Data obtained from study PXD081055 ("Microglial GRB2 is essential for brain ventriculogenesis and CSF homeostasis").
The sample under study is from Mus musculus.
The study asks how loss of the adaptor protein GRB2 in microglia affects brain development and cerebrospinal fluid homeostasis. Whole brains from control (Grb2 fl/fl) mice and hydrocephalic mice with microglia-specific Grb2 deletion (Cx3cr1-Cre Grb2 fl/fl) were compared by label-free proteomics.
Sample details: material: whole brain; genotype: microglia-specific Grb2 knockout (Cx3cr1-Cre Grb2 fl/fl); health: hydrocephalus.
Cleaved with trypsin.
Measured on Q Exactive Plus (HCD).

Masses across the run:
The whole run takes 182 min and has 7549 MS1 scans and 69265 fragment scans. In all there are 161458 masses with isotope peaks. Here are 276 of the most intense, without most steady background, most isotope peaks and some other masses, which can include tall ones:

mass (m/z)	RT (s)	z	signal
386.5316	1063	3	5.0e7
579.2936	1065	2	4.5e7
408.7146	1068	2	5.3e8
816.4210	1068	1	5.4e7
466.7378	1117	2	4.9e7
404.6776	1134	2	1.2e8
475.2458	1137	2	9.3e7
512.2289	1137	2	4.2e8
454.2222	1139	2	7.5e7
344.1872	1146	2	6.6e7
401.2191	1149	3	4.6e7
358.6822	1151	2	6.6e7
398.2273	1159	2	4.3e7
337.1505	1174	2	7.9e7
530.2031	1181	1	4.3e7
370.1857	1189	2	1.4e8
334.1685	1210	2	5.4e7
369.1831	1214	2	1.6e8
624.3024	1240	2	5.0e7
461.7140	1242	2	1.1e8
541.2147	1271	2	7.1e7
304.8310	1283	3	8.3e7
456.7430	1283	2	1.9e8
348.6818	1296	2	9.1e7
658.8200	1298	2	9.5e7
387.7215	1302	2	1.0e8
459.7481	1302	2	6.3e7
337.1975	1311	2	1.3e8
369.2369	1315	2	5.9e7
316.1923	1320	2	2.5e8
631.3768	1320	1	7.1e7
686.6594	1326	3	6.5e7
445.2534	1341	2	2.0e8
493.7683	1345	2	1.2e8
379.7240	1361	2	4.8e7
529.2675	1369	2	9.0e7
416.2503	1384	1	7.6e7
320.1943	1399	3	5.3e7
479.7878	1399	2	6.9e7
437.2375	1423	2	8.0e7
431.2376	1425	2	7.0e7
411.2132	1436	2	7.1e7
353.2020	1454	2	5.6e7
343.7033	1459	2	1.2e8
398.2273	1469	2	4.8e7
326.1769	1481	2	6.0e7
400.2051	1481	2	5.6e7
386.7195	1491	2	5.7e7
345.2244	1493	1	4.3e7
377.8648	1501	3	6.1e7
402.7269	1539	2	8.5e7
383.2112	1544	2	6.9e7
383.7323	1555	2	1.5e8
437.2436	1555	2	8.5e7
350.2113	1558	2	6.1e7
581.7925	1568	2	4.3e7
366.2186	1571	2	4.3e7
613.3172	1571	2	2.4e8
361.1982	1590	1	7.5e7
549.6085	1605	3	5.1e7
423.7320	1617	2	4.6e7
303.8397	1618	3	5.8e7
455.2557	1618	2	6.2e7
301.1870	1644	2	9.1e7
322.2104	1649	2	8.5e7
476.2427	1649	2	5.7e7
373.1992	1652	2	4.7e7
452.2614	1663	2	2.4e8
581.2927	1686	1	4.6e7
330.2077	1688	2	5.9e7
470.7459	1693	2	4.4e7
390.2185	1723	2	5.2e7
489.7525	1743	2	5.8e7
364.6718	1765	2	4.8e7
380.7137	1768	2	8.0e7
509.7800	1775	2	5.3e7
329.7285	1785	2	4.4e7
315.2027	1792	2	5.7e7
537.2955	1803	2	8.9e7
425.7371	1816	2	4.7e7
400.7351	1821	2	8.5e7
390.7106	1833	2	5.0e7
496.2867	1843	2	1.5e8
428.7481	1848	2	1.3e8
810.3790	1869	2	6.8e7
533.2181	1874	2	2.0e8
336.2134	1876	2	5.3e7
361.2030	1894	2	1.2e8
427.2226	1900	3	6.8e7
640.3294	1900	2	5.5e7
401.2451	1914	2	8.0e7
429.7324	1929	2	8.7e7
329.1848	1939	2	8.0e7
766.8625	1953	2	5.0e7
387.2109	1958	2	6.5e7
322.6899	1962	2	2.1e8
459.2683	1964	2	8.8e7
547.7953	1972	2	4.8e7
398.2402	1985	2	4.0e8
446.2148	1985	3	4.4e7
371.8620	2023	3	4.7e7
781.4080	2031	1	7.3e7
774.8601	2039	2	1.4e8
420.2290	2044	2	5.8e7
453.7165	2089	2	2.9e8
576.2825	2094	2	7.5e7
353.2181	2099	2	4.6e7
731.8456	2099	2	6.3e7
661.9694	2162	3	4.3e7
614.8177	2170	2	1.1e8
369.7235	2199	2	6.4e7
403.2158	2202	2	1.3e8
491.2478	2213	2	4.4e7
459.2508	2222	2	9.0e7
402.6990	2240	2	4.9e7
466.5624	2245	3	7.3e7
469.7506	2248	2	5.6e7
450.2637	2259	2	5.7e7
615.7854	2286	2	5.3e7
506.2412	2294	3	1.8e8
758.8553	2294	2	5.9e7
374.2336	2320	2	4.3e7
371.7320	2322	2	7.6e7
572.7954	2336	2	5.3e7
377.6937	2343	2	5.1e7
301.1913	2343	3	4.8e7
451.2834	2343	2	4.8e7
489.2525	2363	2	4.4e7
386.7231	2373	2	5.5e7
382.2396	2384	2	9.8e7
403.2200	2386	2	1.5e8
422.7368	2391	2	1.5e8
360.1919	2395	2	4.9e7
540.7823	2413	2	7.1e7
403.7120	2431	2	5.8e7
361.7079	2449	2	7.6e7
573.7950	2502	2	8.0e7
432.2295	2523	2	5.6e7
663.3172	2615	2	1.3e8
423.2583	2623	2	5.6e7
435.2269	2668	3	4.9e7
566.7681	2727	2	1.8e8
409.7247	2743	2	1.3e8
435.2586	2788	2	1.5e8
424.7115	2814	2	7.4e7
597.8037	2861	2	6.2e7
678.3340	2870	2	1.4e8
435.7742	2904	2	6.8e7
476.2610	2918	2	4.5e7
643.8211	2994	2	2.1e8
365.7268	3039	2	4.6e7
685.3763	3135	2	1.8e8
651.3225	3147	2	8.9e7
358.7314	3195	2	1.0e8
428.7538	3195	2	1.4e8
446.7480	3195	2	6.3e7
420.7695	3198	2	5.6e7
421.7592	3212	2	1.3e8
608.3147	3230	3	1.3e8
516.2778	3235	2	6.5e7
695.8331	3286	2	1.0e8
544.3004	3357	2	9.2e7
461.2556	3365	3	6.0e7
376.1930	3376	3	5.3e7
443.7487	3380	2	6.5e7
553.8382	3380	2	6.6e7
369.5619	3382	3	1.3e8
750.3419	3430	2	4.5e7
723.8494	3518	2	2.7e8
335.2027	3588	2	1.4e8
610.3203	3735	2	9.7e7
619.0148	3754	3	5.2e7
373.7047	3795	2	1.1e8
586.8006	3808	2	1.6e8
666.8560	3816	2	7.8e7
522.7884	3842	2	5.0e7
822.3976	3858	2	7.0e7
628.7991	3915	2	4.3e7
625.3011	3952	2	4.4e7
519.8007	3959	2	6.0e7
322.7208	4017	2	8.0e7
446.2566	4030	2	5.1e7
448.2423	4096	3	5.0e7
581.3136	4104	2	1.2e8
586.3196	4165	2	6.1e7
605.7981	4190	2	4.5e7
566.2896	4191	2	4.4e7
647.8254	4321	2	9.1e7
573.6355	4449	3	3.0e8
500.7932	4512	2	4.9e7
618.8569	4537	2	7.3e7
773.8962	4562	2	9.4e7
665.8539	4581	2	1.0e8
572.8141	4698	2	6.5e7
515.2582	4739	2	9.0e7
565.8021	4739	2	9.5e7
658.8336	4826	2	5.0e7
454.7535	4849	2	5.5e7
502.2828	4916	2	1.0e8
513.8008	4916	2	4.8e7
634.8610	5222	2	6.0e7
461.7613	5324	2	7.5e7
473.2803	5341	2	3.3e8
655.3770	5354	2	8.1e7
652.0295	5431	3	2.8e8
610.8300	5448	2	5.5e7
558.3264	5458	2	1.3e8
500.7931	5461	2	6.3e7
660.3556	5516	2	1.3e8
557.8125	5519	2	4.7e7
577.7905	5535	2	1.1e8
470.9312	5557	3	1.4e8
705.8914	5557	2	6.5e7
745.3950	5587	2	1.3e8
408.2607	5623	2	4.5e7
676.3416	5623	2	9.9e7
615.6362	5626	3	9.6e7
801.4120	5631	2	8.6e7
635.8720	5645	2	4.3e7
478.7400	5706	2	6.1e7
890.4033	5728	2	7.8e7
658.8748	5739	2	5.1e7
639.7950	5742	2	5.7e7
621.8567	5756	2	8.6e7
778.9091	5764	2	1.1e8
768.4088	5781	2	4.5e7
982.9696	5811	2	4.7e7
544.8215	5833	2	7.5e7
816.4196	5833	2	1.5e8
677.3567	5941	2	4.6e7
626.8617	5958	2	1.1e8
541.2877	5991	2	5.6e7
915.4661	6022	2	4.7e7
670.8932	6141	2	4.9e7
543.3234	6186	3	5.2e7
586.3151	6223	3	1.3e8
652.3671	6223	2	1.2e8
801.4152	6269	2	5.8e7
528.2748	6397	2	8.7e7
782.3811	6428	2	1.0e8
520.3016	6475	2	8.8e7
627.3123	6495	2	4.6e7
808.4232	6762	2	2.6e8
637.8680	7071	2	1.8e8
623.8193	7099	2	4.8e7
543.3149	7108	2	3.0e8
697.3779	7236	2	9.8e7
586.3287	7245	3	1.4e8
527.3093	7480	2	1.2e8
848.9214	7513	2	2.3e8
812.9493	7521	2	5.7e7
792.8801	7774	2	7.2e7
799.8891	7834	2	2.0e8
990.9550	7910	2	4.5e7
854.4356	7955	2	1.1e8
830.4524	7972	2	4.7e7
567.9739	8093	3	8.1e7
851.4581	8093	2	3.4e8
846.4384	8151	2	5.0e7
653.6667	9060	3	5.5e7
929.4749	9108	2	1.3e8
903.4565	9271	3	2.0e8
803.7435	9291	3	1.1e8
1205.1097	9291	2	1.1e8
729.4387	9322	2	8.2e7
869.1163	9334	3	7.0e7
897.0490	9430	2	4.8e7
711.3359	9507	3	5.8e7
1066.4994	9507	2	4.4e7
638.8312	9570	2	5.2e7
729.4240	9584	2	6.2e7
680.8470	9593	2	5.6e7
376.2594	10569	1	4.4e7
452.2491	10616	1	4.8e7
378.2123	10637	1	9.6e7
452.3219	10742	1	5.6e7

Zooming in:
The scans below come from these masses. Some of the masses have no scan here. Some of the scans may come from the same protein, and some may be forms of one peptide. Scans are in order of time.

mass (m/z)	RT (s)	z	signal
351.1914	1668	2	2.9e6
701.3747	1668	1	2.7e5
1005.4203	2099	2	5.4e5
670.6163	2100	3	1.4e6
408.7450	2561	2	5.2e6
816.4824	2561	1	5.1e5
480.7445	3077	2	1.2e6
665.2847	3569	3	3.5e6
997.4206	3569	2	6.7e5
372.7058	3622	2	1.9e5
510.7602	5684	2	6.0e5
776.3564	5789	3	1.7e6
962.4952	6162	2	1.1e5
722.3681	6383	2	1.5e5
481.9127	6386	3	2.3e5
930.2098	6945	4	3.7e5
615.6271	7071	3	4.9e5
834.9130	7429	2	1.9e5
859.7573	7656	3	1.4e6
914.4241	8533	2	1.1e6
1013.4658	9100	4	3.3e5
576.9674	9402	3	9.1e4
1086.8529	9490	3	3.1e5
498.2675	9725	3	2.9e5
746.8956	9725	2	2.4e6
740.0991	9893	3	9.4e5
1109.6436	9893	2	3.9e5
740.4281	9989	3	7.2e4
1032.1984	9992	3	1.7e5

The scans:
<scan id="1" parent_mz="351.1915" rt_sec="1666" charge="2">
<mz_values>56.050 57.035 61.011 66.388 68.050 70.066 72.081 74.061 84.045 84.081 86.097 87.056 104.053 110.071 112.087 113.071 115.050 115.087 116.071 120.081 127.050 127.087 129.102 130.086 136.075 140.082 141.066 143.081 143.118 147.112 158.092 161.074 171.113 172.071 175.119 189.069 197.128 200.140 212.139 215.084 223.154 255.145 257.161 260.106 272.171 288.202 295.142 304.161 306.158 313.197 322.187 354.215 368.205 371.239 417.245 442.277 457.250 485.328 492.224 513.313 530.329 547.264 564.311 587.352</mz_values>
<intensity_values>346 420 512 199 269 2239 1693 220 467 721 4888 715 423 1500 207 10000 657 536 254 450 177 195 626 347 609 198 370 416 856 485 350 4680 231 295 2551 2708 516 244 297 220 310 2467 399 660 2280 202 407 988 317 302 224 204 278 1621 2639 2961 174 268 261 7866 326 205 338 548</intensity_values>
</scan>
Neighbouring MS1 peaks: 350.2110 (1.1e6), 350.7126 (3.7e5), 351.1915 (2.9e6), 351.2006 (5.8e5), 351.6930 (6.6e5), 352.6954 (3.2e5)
Labelled peaks:
| m/z | ion |
|---|---|
| 513.313 | y5 |
| 161.074 | a2 |
| 442.277 | y4 |
| 189.069 | b2 |
| 175.119 | y1 |
| 255.145 | y2-NH3 |
| 272.171 | y2 |
| 70.066 | imm(P) |
| 72.081 | imm(V) |
| 371.239 | y3 |
| 143.118 | AV-CO internal |
| 260.106 | b3 |
| 115.087 | AA-CO internal |
| 197.128 | VP internal |
| 104.053 | imm(M) |
| 143.081 | AA internal |
| 257.161 | y5 2+ |
| 158.092 | y1-NH3 |
| 171.113 | AV internal |
| 112.087 | imm(R-NH3) |
| 354.215 | y3-NH3 |
Interpretation: GMAAVPR, probability 0.98

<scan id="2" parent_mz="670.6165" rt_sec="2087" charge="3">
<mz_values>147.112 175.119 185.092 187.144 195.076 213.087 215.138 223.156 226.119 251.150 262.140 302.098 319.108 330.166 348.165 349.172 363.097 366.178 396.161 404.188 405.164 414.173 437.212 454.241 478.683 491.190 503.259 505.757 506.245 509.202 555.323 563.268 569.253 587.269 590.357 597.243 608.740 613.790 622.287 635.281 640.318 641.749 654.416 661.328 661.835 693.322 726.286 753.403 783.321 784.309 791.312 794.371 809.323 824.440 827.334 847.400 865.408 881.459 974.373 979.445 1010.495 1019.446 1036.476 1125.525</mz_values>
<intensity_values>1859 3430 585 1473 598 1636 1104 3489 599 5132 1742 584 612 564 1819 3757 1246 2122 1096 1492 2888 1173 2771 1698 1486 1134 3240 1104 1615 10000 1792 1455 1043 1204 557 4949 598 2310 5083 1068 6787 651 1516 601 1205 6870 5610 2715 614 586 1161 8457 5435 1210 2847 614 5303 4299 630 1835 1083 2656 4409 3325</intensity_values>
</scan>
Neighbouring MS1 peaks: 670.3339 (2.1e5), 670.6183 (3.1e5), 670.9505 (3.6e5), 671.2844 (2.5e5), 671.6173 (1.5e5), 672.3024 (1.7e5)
Labelled peaks:
| m/z | ion |
|---|---|
| 509.202 | y4 |
| 794.371 | y7 |
| 693.322 | y6 |
| 726.286 | b6 |
| 809.323 | b7-H2O |
| 865.408 | y8 |
| 251.150 | b2 |
| 622.287 | y5 |
| 597.243 | b5 |
| 1036.476 | y10 |
| 349.172 | y3 |
| 223.156 | a2 |
| 405.164 | b7-H2O 2+ |
| 827.334 | b7 |
| 437.212 | b4 |
| 1019.446 | y10-NH3 |
| 366.178 | b3 |
| 147.112 | y1 |
| 979.445 | y9 |
| 348.165 | b3-H2O |
| 262.140 | y2 |
| 478.683 | b8-H2O 2+ |
| 363.097 | C(cam)SD internal |
| 414.173 | b7 2+ |
| 491.190 | y4-H2O |
| 569.253 | a5 |
| 974.373 | b8 |
| 847.400 | y8-H2O |
| 319.108 | M(ox)GN internal |
| 608.740 | b11 2+ |
Interpretation: HLDAC(cam)ETM(ox)GNATAIC(cam)SDK, probability 0.99

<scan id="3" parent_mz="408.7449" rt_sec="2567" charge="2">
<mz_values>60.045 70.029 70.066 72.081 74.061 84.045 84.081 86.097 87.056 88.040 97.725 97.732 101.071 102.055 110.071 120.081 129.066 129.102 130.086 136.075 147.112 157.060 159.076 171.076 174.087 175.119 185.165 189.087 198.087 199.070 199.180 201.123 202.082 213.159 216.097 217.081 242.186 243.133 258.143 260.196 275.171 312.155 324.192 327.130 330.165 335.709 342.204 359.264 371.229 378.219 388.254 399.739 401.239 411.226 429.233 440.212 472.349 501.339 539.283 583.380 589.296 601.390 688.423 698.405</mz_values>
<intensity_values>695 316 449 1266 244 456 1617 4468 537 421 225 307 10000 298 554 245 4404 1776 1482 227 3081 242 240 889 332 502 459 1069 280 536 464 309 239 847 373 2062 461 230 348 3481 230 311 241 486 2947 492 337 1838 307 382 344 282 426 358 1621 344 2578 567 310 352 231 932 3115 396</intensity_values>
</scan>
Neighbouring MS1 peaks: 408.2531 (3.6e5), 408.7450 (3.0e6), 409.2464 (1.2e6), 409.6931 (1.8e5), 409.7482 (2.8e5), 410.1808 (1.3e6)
Labelled peaks:
| m/z | ion |
|---|---|
| 101.071 | a2 |
| 86.097 | imm(L/I) |
| 129.066 | b2 |
| 260.196 | y2 |
| 688.423 | y6 |
| 147.112 | y1 |
| 330.165 | SEI internal |
| 472.349 | y4 |
| 217.081 | SE internal |
| 359.264 | y3 |
| 129.102 | y1-H2O |
| 429.233 | SEIV internal |
| 84.081 | imm(K-NH3) |
| 130.086 | y1-NH3 |
| 72.081 | imm(V) |
| 189.087 | SE-CO internal |
| 601.390 | y5 |
| 213.159 | IV internal |
| 60.045 | imm(S) |
| 199.070 | SE-H2O internal |
| 335.709 | y6-H2O 2+ |
| 327.130 | b4-H2O |
| 242.186 | y2-H2O |
| 185.165 | IV-CO internal |
| 84.045 | imm(E-H2O) |
| 216.097 | b3 |
| 583.380 | y5-H2O |
| 440.212 | b5-H2O |
| 342.204 | EIV internal |
| 312.155 | SEI-H2O internal |
| 539.283 | b6-H2O |
| 371.229 | y7-H2O 2+ |
| 102.055 | imm(E) |
| 399.739 | precursor-H2O 2+ |
| 198.087 | b3-H2O |
| 324.192 | EIV-H2O internal |
| 159.076 | AS internal |
| 243.133 | EI internal |
Interpretation: GASEIVLK, probability 0.99

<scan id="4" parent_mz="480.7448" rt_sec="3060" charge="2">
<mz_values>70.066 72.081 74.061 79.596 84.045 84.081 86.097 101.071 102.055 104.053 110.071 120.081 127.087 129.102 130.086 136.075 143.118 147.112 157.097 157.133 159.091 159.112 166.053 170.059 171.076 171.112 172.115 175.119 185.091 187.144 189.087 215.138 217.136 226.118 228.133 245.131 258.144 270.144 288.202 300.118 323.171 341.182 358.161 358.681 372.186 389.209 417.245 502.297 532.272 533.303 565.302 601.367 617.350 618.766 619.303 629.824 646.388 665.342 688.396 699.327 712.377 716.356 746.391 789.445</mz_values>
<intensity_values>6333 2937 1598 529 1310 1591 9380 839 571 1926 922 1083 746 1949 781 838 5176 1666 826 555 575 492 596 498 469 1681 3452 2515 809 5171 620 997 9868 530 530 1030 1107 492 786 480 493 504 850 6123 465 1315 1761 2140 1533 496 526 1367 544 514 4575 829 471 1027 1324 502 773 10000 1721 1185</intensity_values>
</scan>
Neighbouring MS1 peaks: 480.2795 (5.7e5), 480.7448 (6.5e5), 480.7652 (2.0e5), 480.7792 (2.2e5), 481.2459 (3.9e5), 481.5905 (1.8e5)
Labelled peaks:
| m/z | ion |
|---|---|
| 716.356 | y6 |
| 217.136 | a2 |
| 86.097 | imm(L/I) |
| 70.066 | imm(P) |
| 358.681 | y6 2+ |
| 619.303 | y5 |
| 175.119 | y1 |
| 104.053 | imm(M) |
| 417.245 | y3 |
| 532.272 | y4 |
| 84.045 | imm(E-H2O) |
| 245.131 | b2 |
| 358.161 | DLE internal |
| 157.097 | PS-CO internal |
| 185.091 | PS internal |
| 102.055 | imm(E) |
| 699.327 | y6-NH3 |
| 300.118 | PSD internal |
Interpretation: MIPSDLER, probability 0.99
Another precursor seems to contribute: GLTSVINQK, charge 2, m/z 480.28; its peaks: y1 147.112, b2 171.112, y4 502.297, y5 601.367, y6 688.396, y7 789.445

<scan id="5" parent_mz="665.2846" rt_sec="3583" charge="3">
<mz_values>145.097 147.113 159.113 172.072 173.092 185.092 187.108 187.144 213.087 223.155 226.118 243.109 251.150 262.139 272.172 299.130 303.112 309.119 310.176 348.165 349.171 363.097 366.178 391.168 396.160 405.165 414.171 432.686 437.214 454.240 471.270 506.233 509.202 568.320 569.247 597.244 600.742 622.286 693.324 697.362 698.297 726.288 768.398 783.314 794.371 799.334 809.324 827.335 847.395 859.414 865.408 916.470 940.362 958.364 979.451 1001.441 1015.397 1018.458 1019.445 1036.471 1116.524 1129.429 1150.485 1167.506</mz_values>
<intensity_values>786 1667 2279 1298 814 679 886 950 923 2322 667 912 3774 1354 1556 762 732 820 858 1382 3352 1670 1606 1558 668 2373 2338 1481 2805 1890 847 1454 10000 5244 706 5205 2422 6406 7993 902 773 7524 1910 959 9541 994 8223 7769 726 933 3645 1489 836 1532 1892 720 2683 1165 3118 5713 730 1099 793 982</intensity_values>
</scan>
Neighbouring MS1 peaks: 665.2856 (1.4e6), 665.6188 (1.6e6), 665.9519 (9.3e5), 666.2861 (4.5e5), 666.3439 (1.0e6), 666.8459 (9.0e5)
Compared with scan 2, the neutral mass is about 16.00 Da lighter. Recurring here: that scan's y3, y4, y5, y6, y7, y8, y9 and y10. Shifted by that mass, divided by the ion's charge: that scan's b11 2+ to 600.742.
Labelled peaks:
| m/z | ion |
|---|---|
| 509.202 | y4 |
| 794.371 | y7 |
| 809.324 | b7-H2O |
| 693.324 | y6 |
| 827.335 | b7 |
| 726.288 | b6 |
| 622.286 | y5 |
| 1036.471 | y10 |
| 597.244 | b5 |
| 251.150 | b2 |
| 865.408 | y8 |
| 349.171 | y3 |
| 1019.445 | y10-NH3 |
| 437.214 | b4 |
| 1015.397 | b9 |
| 600.742 | b11 2+ |
| 405.165 | b7-H2O 2+ |
| 414.171 | b7 2+ |
| 223.155 | a2 |
| 979.451 | y9 |
| 363.097 | C(cam)SD internal |
| 147.113 | y1 |
| 366.178 | b3 |
| 348.165 | b3-H2O |
| 262.139 | y2 |
| 172.072 | GN internal |
| 1018.458 | y10-H2O |
| 799.334 | a7 |
| 1167.506 | y11 |
| 243.109 | GNA internal |
| 940.362 | b8-H2O |
| 173.092 | AT internal |
| 1150.485 | y11-NH3 |
| 145.097 | AT-CO internal |
| 698.297 | a6 |
| 303.112 | MGN internal |
| 847.395 | y8-H2O |
| 569.247 | a5 |
Interpretation: HLDAC(cam)ETMGNATAIC(cam)SDK, probability 0.99

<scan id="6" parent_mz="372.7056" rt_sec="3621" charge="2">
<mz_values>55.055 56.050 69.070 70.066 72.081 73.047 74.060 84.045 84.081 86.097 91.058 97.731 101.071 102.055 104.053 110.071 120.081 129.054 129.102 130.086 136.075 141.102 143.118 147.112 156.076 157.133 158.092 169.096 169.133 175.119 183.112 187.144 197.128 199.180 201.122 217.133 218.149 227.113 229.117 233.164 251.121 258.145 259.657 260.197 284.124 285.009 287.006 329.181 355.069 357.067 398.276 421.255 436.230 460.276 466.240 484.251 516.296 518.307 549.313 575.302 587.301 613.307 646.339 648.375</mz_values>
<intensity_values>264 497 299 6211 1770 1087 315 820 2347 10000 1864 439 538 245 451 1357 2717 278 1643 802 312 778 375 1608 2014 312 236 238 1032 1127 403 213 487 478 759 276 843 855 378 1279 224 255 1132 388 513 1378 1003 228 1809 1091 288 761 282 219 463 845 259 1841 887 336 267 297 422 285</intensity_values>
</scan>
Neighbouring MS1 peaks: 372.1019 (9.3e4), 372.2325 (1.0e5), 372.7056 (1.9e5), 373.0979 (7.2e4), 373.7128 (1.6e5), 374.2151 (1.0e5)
Labelled peaks: no assignments
Interpretation: none found

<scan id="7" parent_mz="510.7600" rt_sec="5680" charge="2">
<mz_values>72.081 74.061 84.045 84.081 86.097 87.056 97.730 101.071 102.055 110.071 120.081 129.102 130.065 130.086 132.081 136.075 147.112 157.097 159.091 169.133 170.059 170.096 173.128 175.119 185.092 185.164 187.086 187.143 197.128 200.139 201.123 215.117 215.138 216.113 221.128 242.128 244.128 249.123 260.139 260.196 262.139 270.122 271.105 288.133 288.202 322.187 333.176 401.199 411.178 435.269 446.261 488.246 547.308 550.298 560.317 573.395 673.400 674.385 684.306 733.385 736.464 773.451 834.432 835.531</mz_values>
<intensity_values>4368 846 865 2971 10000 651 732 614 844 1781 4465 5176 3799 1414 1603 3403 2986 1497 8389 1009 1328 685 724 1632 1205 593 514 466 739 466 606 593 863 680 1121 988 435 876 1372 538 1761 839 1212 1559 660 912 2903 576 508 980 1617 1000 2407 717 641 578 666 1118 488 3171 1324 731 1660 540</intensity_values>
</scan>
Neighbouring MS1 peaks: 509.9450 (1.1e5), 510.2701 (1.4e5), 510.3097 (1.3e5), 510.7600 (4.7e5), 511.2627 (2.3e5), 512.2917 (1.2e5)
Labelled peaks:
| m/z | ion |
|---|---|
| 86.097 | imm(L/I) |
| 159.091 | imm(W) |
| 129.102 | y1-H2O |
| 733.385 | y6 |
| 147.112 | y1 |
| 84.081 | imm(K-NH3) |
| 333.176 | y3 |
| 547.308 | y5 |
| 262.139 | y2 |
| 834.432 | y7 |
| 446.261 | y4 |
| 288.133 | b2 |
| 130.086 | y1-NH3 |
| 260.139 | a2 |
| 215.138 | TI internal |
| 74.061 | imm(T) |
| 270.122 | b2-H2O |
| 197.128 | TI-H2O internal |
| 215.117 | y4-NH3 2+ |
| 187.143 | TI-CO internal |
| 244.128 | y2-H2O |
Interpretation: WTWTIADK, probability 0.99

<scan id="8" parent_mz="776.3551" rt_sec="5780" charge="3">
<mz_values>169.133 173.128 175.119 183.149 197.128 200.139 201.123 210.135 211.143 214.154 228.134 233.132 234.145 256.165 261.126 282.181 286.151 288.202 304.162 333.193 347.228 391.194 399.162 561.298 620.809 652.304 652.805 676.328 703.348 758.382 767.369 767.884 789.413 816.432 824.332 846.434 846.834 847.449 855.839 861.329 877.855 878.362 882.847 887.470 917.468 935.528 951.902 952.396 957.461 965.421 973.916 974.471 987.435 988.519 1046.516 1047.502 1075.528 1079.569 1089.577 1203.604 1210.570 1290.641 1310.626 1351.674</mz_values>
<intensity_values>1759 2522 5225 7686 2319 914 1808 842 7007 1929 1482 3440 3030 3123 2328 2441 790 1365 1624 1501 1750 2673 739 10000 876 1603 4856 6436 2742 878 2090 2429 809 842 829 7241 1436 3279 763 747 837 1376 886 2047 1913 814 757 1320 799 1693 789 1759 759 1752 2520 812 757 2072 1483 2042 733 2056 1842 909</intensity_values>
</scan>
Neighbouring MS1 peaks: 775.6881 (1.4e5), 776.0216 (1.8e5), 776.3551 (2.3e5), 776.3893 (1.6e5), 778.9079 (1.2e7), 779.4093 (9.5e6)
Labelled peaks:
| m/z | ion |
|---|---|
| 561.298 | y5 |
| 676.328 | y6 |
| 175.119 | y1 |
| 391.194 | y3 |
| 304.162 | y2 |
| 228.134 | GLG internal |
| 286.151 | y2-H2O |
Interpretation: TNGLGNHANESAHNMTDGLSER selected as M+2, probability 0.50; alternatively TN(deam)GLGNHANESAHNMTDGLSER selected as M+1, probability 0.05

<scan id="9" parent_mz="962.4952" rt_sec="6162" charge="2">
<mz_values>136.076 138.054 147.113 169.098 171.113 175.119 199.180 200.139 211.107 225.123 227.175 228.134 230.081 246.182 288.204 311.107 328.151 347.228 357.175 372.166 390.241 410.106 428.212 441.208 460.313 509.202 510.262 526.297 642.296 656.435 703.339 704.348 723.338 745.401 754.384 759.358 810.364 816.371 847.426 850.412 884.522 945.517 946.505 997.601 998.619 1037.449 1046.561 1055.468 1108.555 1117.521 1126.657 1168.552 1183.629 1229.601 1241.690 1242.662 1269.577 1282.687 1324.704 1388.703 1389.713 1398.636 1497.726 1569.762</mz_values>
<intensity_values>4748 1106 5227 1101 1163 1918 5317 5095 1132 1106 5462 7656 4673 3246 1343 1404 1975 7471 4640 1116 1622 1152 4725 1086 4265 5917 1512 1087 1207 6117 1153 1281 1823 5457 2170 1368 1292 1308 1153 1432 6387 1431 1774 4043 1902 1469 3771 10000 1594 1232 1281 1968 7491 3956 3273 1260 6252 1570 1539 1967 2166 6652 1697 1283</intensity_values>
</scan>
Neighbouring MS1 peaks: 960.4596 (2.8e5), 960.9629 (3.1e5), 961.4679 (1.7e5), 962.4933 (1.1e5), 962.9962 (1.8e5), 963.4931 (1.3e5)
Labelled peaks:
| m/z | ion |
|---|---|
| 1183.629 | y10 |
| 745.401 | y6 |
| 1046.561 | y9 |
| 1389.713 | b12 |
| 328.151 | b3 |
| 175.119 | y1 |
| 723.338 | b6-H2O |
| 1282.687 | y11 |
| 945.517 | y8 |
| 288.204 | y2 |
| 810.364 | b14-NH3 2+ |
| 642.296 | b5 |
| 171.113 | a2 |
Interpretation: TPEWQVHTSIPLSC(cam)IR, probability 0.99

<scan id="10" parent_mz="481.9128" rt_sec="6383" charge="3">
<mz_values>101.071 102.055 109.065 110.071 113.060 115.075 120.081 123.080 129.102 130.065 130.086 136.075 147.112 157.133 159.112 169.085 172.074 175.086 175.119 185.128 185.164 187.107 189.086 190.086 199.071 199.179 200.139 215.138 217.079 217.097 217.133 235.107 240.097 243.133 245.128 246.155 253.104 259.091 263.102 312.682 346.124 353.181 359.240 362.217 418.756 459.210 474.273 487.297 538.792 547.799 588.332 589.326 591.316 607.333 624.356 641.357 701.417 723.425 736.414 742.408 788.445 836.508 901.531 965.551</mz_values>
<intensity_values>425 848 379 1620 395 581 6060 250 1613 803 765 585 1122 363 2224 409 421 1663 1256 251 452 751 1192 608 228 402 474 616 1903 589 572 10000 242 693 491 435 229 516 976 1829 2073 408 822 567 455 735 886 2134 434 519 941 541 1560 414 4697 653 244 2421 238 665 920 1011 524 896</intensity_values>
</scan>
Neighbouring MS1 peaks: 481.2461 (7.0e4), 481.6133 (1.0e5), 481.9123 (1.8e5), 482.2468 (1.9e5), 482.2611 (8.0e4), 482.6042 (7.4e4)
Labelled peaks:
| m/z | ion |
|---|---|
| 235.107 | a2 |
| 120.081 | imm(F) |
| 624.356 | y5 |
| 723.425 | y6 |
| 487.297 | y4 |
| 346.124 | SEE internal |
| 217.079 | SE internal |
| 312.682 | y5 2+ |
| 110.071 | imm(H) |
| 591.316 | y10 2+ |
| 175.119 | y1 |
| 189.086 | SE-CO internal |
| 836.508 | y7 |
| 263.102 | b2 |
| 965.551 | y8 |
| 474.273 | y8-H2O 2+ |
| 102.055 | imm(E) |
| 359.240 | y3 |
| 459.210 | SEEL internal |
| 243.133 | EL internal |
| 215.138 | EL-CO internal |
| 362.217 | y6 2+ |
| 547.799 | y9 2+ |
| 259.091 | EE internal |
| 418.756 | y7 2+ |
| 246.155 | y2 |
| 538.792 | y9-H2O 2+ |
| 101.071 | imm(Q) |
| 607.333 | y5-NH3 |
| 157.133 | LA-CO internal |
| 185.128 | LA internal |
| 199.071 | SE-H2O internal |
Interpretation: DFSEELVHQLAR, probability 0.99

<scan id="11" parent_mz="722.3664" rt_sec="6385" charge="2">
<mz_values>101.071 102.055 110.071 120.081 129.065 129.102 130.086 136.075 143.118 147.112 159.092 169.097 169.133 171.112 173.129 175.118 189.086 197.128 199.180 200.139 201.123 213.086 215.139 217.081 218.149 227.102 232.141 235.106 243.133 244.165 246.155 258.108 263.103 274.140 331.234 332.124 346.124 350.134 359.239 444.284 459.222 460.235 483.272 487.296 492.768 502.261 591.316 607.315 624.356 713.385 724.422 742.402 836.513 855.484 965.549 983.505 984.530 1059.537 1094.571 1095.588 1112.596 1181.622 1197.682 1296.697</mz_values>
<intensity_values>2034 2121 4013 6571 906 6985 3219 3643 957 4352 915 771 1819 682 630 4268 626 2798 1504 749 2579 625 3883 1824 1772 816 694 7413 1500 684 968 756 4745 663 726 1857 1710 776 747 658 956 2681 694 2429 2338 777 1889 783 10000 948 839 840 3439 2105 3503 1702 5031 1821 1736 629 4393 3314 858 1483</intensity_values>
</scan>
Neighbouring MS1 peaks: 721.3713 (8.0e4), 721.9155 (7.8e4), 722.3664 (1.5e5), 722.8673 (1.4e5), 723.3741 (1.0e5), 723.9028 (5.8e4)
The same neutral mass as scan 10, at another charge and at about the same time. The peaks in common include scan 10's y1, y2, y3, y4, y5, y7, y8 and y10 2+.
Labelled peaks:
| m/z | ion |
|---|---|
| 624.356 | y5 |
| 235.106 | a2 |
| 120.081 | imm(F) |
| 263.103 | b2 |
| 175.118 | y1 |
| 110.071 | imm(H) |
| 215.139 | EL-CO internal |
| 965.549 | y8 |
| 836.513 | y7 |
| 1181.622 | y10 |
| 487.296 | y4 |
| 102.055 | imm(E) |
| 101.071 | imm(Q) |
| 591.316 | y10 2+ |
| 332.124 | b3-H2O |
| 217.081 | SE internal |
| 346.124 | SEE internal |
| 243.133 | EL internal |
| 246.155 | y2 |
| 350.134 | b3 |
| 359.239 | y3 |
| 189.086 | SE-CO internal |
Interpretation: DFSEELVHQLAR, probability 0.99

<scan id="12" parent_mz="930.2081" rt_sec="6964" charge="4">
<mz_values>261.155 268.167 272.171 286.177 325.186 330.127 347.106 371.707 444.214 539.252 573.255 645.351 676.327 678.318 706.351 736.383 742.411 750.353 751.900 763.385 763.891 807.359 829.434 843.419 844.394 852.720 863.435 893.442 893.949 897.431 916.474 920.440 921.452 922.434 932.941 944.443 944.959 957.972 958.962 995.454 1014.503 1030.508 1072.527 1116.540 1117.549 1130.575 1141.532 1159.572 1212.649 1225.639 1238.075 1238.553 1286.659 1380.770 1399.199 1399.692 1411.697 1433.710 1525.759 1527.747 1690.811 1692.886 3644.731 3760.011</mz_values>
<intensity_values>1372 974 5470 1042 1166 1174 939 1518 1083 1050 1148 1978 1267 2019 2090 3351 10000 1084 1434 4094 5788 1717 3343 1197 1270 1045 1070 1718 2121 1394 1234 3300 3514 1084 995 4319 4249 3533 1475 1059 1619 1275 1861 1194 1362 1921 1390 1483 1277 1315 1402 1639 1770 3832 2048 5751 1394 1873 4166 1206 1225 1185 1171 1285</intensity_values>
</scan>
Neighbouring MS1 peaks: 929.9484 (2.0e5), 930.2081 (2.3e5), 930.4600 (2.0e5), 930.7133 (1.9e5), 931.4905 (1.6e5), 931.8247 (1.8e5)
Labelled peaks:
| m/z | ion |
|---|---|
| 742.411 | y7 |
| 1399.692 | y26 2+ iso1 |
| 957.972 | y18 2+ |
| 829.434 | y8 |
| 920.440 | b8 |
| 893.949 | y17 2+ iso1 |
| 1399.199 | y26 2+ |
| 645.351 | y6 |
| 1130.575 | b10 |
| 1286.659 | y12 |
| 893.442 | y17 2+ |
| 807.359 | b7 |
| 1014.503 | y19 2+ |
| 371.707 | y7 2+ |
| 1141.532 | y11-NH3 |
| 261.155 | y2 |
| 1225.639 | b11-H2O |
| 1030.508 | y10 |
| 916.474 | y9 |
| 1527.747 | b28-H2O 2+ |
| 573.255 | b5 |
Interpretation: IEDSQPHIPLIDDTDLEEDAALKQNSSPPSSLNK selected as M+1, probability 0.75; alternatively IEDSQPHIPLIDDTDLEEDAALKQ(deam)NSSPPSSLNK, probability 0.05

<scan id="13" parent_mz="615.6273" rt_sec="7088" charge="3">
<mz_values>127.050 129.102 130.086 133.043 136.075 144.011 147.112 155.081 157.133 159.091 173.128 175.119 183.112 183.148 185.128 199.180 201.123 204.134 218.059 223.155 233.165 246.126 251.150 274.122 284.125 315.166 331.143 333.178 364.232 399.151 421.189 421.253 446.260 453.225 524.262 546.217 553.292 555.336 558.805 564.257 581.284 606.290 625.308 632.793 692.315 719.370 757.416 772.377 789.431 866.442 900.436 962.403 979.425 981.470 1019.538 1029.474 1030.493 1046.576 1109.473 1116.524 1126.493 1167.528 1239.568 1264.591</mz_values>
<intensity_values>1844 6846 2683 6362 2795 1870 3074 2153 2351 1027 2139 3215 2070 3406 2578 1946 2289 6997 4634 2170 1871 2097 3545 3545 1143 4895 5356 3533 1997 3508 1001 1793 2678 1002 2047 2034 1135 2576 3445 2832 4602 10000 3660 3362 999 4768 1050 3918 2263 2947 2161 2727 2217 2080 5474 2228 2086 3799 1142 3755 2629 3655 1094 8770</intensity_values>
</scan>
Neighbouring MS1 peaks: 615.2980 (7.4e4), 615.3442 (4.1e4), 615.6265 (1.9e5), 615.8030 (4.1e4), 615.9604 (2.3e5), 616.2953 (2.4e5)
Labelled peaks:
| m/z | ion |
|---|---|
| 606.290 | y5 |
| 1264.591 | y11 |
| 204.134 | y2 |
| 129.102 | y1-H2O |
| 133.043 | a1 |
| 331.143 | b3 |
| 315.166 | y3-H2O |
| 719.370 | y6 |
| 218.059 | b2 |
| 581.284 | b5 |
| 1167.528 | y10 |
| 251.150 | IH internal |
| 274.122 | LC(cam) internal |
| 333.178 | y3 |
| 399.151 | PGED internal |
| 632.793 | y11 2+ |
| 147.112 | y1 |
| 866.442 | y7 |
| 130.086 | y1-NH3 |
| 446.260 | y4 |
| 1126.493 | b10 |
| 979.425 | b9 |
| 223.155 | IH-CO internal |
| 155.081 | PG internal |
| 246.126 | LC(cam)-CO internal |
| 981.470 | y8 |
| 546.217 | PGEDF internal |
| 364.232 | IIH internal |
| 421.253 | GIIH internal |
| 284.125 | PGE internal |
| 553.292 | a5 |
| 1239.568 | b11 |
| 421.189 | FLC(cam) internal |
| 692.315 | y12-H2O 2+ |
Interpretation: C(cam)GIIHPGEDFLC(cam)LEGK, probability 0.50; alternatively C(cam)GILHPGEDFLC(cam)LEGK, probability 0.50

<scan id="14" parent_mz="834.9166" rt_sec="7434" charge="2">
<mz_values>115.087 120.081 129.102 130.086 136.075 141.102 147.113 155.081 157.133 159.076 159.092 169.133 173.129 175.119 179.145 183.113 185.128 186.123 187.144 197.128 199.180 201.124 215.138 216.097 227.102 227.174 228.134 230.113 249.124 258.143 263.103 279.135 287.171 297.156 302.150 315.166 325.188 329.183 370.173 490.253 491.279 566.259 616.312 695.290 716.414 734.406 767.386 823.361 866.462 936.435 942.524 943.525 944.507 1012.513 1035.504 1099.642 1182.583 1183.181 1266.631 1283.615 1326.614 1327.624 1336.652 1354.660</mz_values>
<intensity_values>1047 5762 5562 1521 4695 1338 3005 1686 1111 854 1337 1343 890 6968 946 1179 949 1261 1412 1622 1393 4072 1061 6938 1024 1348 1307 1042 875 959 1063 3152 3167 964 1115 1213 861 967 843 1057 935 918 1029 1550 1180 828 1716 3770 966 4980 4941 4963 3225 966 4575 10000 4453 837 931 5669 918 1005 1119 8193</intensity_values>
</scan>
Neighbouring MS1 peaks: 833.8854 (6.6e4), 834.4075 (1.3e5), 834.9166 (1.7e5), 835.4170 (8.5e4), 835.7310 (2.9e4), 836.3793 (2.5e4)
Labelled peaks:
| m/z | ion |
|---|---|
| 1354.660 | y11 |
| 175.119 | y1 |
| 216.097 | b3 |
| 120.081 | imm(F) |
| 1283.615 | y10 |
| 936.435 | y7 |
| 1035.504 | y8 |
| 1182.583 | y9 |
| 823.361 | y6 |
| 287.171 | a4 |
| 695.290 | y5 |
| 228.134 | AGV internal |
| 315.166 | b4 |
| 1336.652 | y11-H2O |
| 616.312 | b7-H2O |
| 329.183 | GVAT internal |
| 297.156 | b4-H2O |
| 566.259 | y4 |
| 159.076 | b2 |
Interpretation: SAGVATFVIQEEFDR, probability 0.75; alternatively SAGVATFVLQEEFDR, probability 0.20

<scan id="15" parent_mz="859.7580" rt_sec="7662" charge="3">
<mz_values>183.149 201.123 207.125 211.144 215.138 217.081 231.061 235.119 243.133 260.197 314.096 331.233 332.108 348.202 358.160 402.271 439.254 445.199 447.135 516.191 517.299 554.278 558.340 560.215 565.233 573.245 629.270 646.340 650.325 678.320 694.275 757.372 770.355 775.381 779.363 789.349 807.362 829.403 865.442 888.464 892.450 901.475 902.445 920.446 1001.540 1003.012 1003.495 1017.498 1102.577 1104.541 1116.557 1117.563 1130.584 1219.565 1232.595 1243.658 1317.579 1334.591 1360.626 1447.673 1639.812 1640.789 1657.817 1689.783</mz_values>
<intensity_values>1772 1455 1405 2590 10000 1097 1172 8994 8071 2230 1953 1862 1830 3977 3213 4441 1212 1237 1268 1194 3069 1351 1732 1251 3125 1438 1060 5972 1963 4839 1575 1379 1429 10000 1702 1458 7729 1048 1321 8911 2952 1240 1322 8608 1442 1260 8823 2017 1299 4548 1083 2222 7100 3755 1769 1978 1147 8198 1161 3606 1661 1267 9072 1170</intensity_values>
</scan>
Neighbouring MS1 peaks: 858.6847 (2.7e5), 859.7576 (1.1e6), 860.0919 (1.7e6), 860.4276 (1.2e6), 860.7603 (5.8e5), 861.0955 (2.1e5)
Labelled peaks:
| m/z | ion |
|---|---|
| 215.138 | a2 |
| 775.381 | y7 |
| 1657.817 | y15 |
| 235.119 | PH internal |
| 888.464 | y8 |
| 1003.495 | y9 |
| 920.446 | b8 |
| 1334.591 | y12 |
| 243.133 | b2 |
| 807.362 | b7 |
| 1130.584 | b10 |
| 646.340 | y6 |
| 1104.541 | y10 |
| 402.271 | y4 |
| 348.202 | PHI internal |
| 1219.565 | y11 |
| 1447.673 | y13 |
| 358.160 | b3 |
| 517.299 | y5 |
| 892.450 | a8 |
| 211.144 | IP internal |
| 260.197 | y2 |
| 1017.498 | b9 |
| 1243.658 | b11 |
| 314.096 | EDS-H2O internal |
| 331.233 | y3 |
| 332.108 | EDS internal |
| 183.149 | IP-CO internal |
| 1232.595 | y22 2+ |
| 558.340 | PHIPL internal |
| 779.363 | a7 |
| 1639.812 | y15-H2O |
| 789.349 | b7-H2O |
| 573.245 | b5 |
| 207.125 | PH-CO internal |
| 757.372 | y7-H2O |
| 554.278 | PLIDD internal |
| 902.445 | b8-H2O |
| 447.135 | DDTD internal |
| 1640.789 | y15-NH3 |
| 1003.012 | y18 2+ |
| 439.254 | PLID internal |
| 231.061 | DD internal |
| 1689.783 | b15 |
| 1317.579 | y12-NH3 |
| 217.081 | DT internal |
| 829.403 | y15 2+ |
Interpretation: IEDSQPHIPLIDDTDLEEDAALK, probability 0.99

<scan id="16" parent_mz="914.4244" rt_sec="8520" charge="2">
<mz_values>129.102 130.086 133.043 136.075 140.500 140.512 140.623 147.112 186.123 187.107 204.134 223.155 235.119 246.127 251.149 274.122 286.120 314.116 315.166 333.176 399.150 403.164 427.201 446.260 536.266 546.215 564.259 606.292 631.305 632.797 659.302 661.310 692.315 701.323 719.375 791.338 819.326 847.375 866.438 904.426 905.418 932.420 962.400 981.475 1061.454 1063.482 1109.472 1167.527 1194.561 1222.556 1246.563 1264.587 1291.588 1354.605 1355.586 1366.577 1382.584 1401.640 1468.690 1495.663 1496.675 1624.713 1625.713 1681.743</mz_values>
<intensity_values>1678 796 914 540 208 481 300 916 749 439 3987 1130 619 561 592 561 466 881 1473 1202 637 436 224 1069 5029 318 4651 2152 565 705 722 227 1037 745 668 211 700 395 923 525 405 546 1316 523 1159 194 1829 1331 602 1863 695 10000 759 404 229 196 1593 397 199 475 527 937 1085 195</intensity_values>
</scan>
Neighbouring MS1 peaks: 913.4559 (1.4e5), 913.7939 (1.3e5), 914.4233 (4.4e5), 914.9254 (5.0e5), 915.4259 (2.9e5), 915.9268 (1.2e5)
Labelled peaks:
| m/z | ion |
|---|---|
| 1264.587 | y11 |
| 536.266 | a5 |
| 564.259 | b5 |
| 204.134 | y2 |
| 606.292 | y5 |
| 1222.556 | b11 |
| 1109.472 | b10 |
| 129.102 | y1-H2O |
| 1382.584 | b12 |
| 315.166 | y3-H2O |
| 1167.527 | y10 |
| 962.400 | b9 |
| 333.176 | y3 |
| 223.155 | IH-CO internal |
| 1625.713 | b14 iso1 |
| 446.260 | y4 |
| 692.315 | y12-H2O 2+ |
| 1624.713 | b14 |
| 866.438 | y7 |
| 147.112 | y1 |
| 133.043 | imm(C(cam)) |
| 314.116 | b3 |
| 130.086 | y1-NH3 |
| 186.123 | y2-H2O |
| 701.323 | y12 2+ |
| 659.302 | PGEDFL internal |
| 632.797 | y11 2+ |
| 1246.563 | y11-H2O |
| 719.375 | y6 |
| 399.150 | PGED internal |
| 235.119 | HP internal |
| 1194.561 | a11 |
| 251.149 | IH internal |
| 246.127 | LC(cam)-CO internal |
| 274.122 | LC(cam) internal |
| 1496.675 | b13 iso1 |
| 981.475 | y8 |
| 1495.663 | b13 |
| 286.120 | a3 |
| 187.107 | y2-NH3 |
| 403.164 | C(cam)LE internal |
| 905.418 | precursor-H2O 2+ |
| 1401.640 | y12 |
| 847.375 | b8 |
| 546.215 | PGEDF internal |
| 661.310 | b6 |
| 427.201 | b4 |
| 1681.743 | b15 |
Interpretation: C(pyrocam)GIIHPGEDFLC(cam)LEGK, probability 0.35; alternatively C(pyrocam)GILHPGEDFLC(cam)LEGK, probability 0.35

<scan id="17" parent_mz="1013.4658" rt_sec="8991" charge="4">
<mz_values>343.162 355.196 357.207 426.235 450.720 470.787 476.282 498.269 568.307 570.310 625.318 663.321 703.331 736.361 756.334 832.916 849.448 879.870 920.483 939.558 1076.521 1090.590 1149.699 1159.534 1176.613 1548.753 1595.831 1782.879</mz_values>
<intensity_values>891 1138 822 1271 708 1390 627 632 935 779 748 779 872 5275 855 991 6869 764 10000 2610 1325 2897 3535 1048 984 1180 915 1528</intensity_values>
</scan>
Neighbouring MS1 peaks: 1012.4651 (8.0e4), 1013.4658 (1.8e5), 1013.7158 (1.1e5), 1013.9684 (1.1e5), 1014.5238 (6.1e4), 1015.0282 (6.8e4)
Labelled peaks: no assignments
Interpretation: none found

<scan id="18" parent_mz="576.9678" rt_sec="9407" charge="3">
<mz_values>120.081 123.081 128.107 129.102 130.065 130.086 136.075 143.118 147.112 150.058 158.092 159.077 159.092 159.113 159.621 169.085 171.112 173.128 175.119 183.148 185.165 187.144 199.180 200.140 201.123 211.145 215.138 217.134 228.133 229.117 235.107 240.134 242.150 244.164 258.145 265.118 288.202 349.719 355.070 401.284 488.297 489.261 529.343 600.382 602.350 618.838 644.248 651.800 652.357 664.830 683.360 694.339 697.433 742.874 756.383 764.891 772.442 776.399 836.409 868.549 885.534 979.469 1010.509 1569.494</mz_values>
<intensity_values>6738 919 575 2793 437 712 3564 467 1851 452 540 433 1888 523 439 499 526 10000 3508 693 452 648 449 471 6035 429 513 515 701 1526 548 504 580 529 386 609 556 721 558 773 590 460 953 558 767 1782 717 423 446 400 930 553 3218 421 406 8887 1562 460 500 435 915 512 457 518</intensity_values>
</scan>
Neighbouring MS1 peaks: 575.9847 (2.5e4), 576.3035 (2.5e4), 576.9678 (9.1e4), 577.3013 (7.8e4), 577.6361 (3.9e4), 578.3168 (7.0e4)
Labelled peaks:
| m/z | ion |
|---|---|
| 173.128 | a2 |
| 764.891 | y12 2+ |
| 201.123 | b2 |
| 136.075 | imm(Y) |
| 175.119 | y1 |
| 159.092 | imm(W) |
| 618.838 | y10 2+ |
| 772.442 | y6 |
| 529.343 | y4 |
| 683.360 | y11 2+ |
| 885.534 | y7 |
| 401.284 | y3 |
| 187.144 | TL-CO internal |
| 242.150 | QL internal |
| 288.202 | y2 |
| 158.092 | y1-NH3 |
| 171.112 | IG internal |
| 215.138 | TL internal |
| 143.118 | IG-CO internal |
| 756.383 | y12-NH3 2+ |
Interpretation: TVYETLDIGWQLLR, carrying a sodium ion in place of a proton (+21.982 Da) at an undetermined site, probability 0.90

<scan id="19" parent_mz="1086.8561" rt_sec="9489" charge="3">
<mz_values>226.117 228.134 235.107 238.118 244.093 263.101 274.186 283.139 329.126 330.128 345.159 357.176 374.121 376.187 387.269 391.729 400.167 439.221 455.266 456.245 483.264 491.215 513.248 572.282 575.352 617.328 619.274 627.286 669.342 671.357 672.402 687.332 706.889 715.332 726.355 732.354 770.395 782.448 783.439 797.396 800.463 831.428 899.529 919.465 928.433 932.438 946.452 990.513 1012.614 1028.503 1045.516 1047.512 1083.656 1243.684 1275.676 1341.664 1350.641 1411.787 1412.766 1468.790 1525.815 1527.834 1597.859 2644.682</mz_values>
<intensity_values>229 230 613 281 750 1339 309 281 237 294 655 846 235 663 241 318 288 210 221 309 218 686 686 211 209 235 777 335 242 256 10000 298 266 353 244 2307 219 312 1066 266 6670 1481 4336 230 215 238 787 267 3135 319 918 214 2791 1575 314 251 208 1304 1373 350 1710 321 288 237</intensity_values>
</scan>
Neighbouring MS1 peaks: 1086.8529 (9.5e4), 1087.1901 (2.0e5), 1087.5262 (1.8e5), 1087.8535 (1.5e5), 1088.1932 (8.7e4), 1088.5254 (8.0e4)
Labelled peaks:
| m/z | ion |
|---|---|
| 672.402 | y6 |
| 800.463 | y7 |
| 899.529 | y8 |
| 1012.614 | y9 |
| 1083.656 | y10 |
| 732.354 | b6 |
| 1525.815 | y15 |
| 1243.684 | y11 |
| 831.428 | b7 |
| 263.101 | b2 |
| 1411.787 | y13 |
| 783.439 | y7-NH3 |
| 1045.516 | b9 |
| 357.176 | LDQ internal |
| 946.452 | b8 |
| 619.274 | b5 |
| 244.093 | DQ internal |
| 491.215 | b4 |
| 513.248 | PAC(cam)AL internal |
| 376.187 | b3 |
| 345.159 | C(cam)AL internal |
| 235.107 | a2 |
| 715.332 | b6-NH3 |
| 1468.790 | y14 |
| 1028.503 | b9-NH3 |
| 391.729 | y7-H2O 2+ |
| 782.448 | y7-H2O |
| 274.186 | y2 |
| 456.245 | DQLV internal |
| 330.128 | DVD internal |
| 400.167 | PAC(cam)A internal |
| 283.139 | AGGP internal |
| 387.269 | y3 |
| 329.126 | PAC(cam) internal |
| 374.121 | EDE internal |
| 228.134 | VQ internal |
| 919.465 | y18-NH3 2+ |
| 226.117 | QP internal |
| 928.433 | b8-H2O |
| 575.352 | y5 |
Interpretation: DFLDQLVDVDEDEEAGGPAC(cam)ALVQPSTIVR, probability 0.99

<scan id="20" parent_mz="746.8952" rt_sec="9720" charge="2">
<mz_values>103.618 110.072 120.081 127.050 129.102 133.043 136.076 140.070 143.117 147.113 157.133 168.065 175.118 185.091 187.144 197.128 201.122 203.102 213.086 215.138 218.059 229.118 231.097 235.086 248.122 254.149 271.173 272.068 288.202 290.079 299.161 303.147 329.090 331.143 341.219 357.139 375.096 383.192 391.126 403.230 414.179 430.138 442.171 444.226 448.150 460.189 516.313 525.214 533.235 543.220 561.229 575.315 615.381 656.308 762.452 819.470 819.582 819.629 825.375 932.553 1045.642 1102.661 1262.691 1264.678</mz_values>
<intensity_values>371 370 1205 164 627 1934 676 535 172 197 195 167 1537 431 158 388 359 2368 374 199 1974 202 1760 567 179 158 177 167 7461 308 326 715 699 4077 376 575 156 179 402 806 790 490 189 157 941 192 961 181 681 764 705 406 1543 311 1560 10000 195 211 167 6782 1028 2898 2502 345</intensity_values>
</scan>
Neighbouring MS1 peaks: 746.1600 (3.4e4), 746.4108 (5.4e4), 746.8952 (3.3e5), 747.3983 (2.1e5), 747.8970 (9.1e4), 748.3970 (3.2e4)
Labelled peaks:
| m/z | ion |
|---|---|
| 819.470 | y7 |
| 288.202 | y2 |
| 932.553 | y8 |
| 331.143 | C(cam)GL internal |
| 1102.661 | y10 |
| 1262.691 | y11 |
| 203.102 | a2 |
| 218.059 | C(cam)G internal |
| 133.043 | imm(C(cam)) |
| 231.097 | b2 |
| 762.452 | y6 |
| 615.381 | y5 |
| 175.118 | y1 |
| 120.081 | imm(F) |
| 1045.642 | y9 |
| 516.313 | y4 |
| 448.150 | b4 |
| 403.230 | y3 |
| 543.220 | b5-H2O |
| 561.229 | b5 |
| 533.235 | a5 |
| 430.138 | b4-H2O |
| 391.126 | b3 |
| 341.219 | GLLG internal |
| 213.086 | b2-H2O |
| 201.122 | LD-CO internal |
| 656.308 | b6-H2O |
| 290.079 | EC(cam) internal |
| 229.118 | LD internal |
| 271.173 | y2-NH3 |
| 272.068 | EC(cam)-H2O internal |
| 444.226 | C(cam)GLL internal |
Interpretation: TEC(cam)GLLGFVLDLR, probability 0.99

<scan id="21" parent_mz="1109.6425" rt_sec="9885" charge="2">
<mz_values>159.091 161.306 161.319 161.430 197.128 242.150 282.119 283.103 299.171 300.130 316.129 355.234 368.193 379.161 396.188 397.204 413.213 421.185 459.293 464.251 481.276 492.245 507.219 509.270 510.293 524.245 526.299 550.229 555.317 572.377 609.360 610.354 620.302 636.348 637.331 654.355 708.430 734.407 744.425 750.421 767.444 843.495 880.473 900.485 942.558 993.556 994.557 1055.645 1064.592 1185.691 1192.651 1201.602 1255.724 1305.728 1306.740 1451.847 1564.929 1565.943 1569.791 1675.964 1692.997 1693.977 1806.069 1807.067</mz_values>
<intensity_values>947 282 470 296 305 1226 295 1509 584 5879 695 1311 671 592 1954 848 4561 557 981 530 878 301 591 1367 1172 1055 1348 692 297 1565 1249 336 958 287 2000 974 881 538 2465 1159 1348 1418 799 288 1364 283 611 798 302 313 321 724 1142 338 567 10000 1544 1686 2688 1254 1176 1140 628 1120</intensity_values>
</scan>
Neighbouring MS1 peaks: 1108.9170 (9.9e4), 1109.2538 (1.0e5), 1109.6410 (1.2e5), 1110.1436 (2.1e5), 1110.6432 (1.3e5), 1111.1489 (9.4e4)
Labelled peaks:
| m/z | ion |
|---|---|
| 1451.847 | y14 |
| 300.130 | b3 |
| 413.213 | b4 |
| 744.425 | y7 |
| 637.331 | b6-NH3 |
| 396.188 | b4-NH3 |
| 1565.943 | y15 iso1 |
| 572.377 | y5 |
| 1564.929 | y15 |
| 283.103 | b3-NH3 |
| 843.495 | y8 |
| 509.270 | b5-NH3 |
| 942.558 | y9 |
| 526.299 | b5 |
| 767.444 | b7 |
| 355.234 | QLI internal |
| 1675.964 | y16-NH3 |
| 609.360 | PVAEIV internal |
| 242.150 | QL internal |
| 1692.997 | y16 |
| 510.293 | PVAEI internal |
| 750.421 | b7-NH3 |
| 1255.724 | y12 |
| 1807.067 | y17 iso1 |
| 459.293 | y4 |
| 654.355 | b6 |
| 1055.645 | y10 |
| 1806.069 | y17 |
| 299.171 | GQL internal |
| 197.128 | PV internal |
| 282.119 | b3-H2O |
| 636.348 | b6-H2O |
Interpretation: NGQLIQLPVAEIVVGDIAQIK, probability 0.99

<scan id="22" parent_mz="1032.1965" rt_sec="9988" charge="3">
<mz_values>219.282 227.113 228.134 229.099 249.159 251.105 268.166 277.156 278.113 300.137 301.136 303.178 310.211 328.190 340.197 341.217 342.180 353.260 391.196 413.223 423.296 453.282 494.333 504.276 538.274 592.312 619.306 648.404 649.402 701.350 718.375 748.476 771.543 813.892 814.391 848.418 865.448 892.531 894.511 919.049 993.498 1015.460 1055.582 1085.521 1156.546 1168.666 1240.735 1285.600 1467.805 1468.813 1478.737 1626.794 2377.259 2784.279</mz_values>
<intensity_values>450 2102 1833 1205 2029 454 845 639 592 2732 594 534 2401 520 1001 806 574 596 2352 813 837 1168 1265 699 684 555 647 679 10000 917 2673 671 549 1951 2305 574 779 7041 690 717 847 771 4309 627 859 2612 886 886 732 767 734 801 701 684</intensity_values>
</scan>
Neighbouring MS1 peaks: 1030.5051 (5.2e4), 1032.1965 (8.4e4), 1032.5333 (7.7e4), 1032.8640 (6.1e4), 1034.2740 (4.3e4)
Labelled peaks: no assignments
Interpretation: not identified

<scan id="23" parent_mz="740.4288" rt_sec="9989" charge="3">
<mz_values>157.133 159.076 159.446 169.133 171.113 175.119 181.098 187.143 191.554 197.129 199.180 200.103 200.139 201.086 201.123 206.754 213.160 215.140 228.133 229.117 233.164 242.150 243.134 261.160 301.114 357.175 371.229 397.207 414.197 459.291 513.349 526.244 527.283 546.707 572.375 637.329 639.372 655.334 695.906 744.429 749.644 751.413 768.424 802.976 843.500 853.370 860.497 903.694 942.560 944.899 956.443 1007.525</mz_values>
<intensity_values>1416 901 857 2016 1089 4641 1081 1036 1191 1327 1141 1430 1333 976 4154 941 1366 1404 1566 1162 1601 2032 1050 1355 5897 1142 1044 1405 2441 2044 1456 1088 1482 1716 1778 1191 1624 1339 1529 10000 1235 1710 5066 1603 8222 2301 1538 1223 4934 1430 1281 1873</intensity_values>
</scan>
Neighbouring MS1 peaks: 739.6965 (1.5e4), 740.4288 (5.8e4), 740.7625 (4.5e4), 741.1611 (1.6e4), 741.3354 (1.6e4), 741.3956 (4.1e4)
Against scan 21, the neutral mass is about 0.99 Da heavier. Shared peaks include scan 21's y4, y5, y7, y8 and y9. Moved by the same mass: that scan's b4 to 414.197, b5 to 527.283, b6 to 655.334, b7 to 768.424.
Labelled peaks:
| m/z | ion |
|---|---|
| 744.429 | y7 |
| 843.500 | y8 |
| 301.114 | b3 |
| 768.424 | b7 |
| 942.560 | y9 |
| 201.123 | DI-CO internal |
| 414.197 | b4 |
| 459.291 | y4 |
| 242.150 | QL internal |
| 169.133 | PV-CO internal |
| 572.375 | y5 |
| 527.283 | b5 |
| 200.103 | AQ internal |
| 397.207 | PVAE internal |
| 215.140 | EI-CO internal |
| 213.160 | IV internal |
| 655.334 | b6 |
| 197.129 | PV internal |
| 637.329 | b6-H2O |
| 229.117 | DI internal |
| 357.175 | GDIA internal |
| 171.113 | VA internal |
| 243.134 | EI internal |
| 371.229 | y3-NH3 |
| 201.086 | AE internal |
Interpretation: N(deam)GQLIQLPVAEIVVGDIAQIK, probability 0.95

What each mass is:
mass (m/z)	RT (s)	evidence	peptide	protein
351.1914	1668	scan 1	GMAAVPR	Gad2
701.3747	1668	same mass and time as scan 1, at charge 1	GMAAVPR	Gad2
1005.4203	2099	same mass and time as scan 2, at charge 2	HLDAC(cam)ETM(ox)GNATAIC(cam)SDK	Atp2b2 (or a close relative)
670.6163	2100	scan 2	HLDAC(cam)ETM(ox)GNATAIC(cam)SDK	Atp2b2 (or a close relative)
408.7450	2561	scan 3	GASEIVLK	Atp2b2
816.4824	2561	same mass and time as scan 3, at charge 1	GASEIVLK	Atp2b2
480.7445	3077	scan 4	MIPSDLER	Gad2
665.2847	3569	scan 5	HLDAC(cam)ETMGNATAIC(cam)SDK	Atp2b2 (or a close relative)
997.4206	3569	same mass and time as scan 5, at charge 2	HLDAC(cam)ETMGNATAIC(cam)SDK	Atp2b2 (or a close relative)
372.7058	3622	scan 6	unlabelled	-
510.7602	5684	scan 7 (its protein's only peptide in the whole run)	WTWTIADK	Elovl4 (rests on one peptide)
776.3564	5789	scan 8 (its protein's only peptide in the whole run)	TNGLGNHANESAHNMTDGLSER selected as M+2 (uncertain)	Palmd, if the peptide is right (rests on one peptide)
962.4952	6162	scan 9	TPEWQVHTSIPLSC(cam)IR	Rasal1
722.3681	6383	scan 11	DFSEELVHQLAR	Fez1
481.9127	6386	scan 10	DFSEELVHQLAR	Fez1
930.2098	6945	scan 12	IEDSQPHIPLIDDTDLEEDAALKQNSSPPSSLNK selected as M+1 (uncertain)	Atp2b2, if the peptide is right
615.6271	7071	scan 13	C(cam)GIIHPGEDFLC(cam)LEGK (I or L uncertain)	Atp2b2 (or a close relative)
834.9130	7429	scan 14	SAGVATFVIQEEFDR (I or L uncertain)	Dpp8 (or a close relative)
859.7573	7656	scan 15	IEDSQPHIPLIDDTDLEEDAALK	Atp2b2
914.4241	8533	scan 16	C(pyrocam)GIIHPGEDFLC(cam)LEGK (only a guess)	Atp2b2 (or a close relative), if the peptide is right
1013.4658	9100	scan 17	unlabelled	-
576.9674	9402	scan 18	TVYETLDIGWQLLR with a sodium ion in place of a proton (+21.982 Da) (unlocalised)	Atp6v1b2
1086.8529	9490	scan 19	DFLDQLVDVDEDEEAGGPAC(cam)ALVQPSTIVR	Rasal1
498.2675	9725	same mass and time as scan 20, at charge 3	TEC(cam)GLLGFVLDLR	Atp2b2
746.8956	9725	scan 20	TEC(cam)GLLGFVLDLR	Atp2b2
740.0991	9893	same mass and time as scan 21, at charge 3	NGQLIQLPVAEIVVGDIAQIK	Atp2b4
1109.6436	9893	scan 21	NGQLIQLPVAEIVVGDIAQIK	Atp2b4
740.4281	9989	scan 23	N(deam)GQLIQLPVAEIVVGDIAQIK	Atp2b4
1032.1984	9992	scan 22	unlabelled	-

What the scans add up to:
- Scans 1 and 4: 2 peptides of Glutamate decarboxylase 2 (Gad2, P48320). These scans cover residues 266-272 and 310-317 of its 585 residues.
- Scans 2, 3, 5, 13, 15 and 20: 5 peptides of Plasma membrane calcium-transporting ATPase 2 (Atp2b2, Q9R0K7). These scans cover residues 438-455, 524-536, 581-588, 700-715 and 1130-1152 of its 1198 residues. 2 of the peptides could also come from a close relative. Scans 12 and 16 may belong here too.
- Scans 9 and 19: 2 peptides of RasGAP-activating-like protein 1 (Rasal1, Q9Z268). These scans cover residues 539-568 and 605-620 of its 799 residues.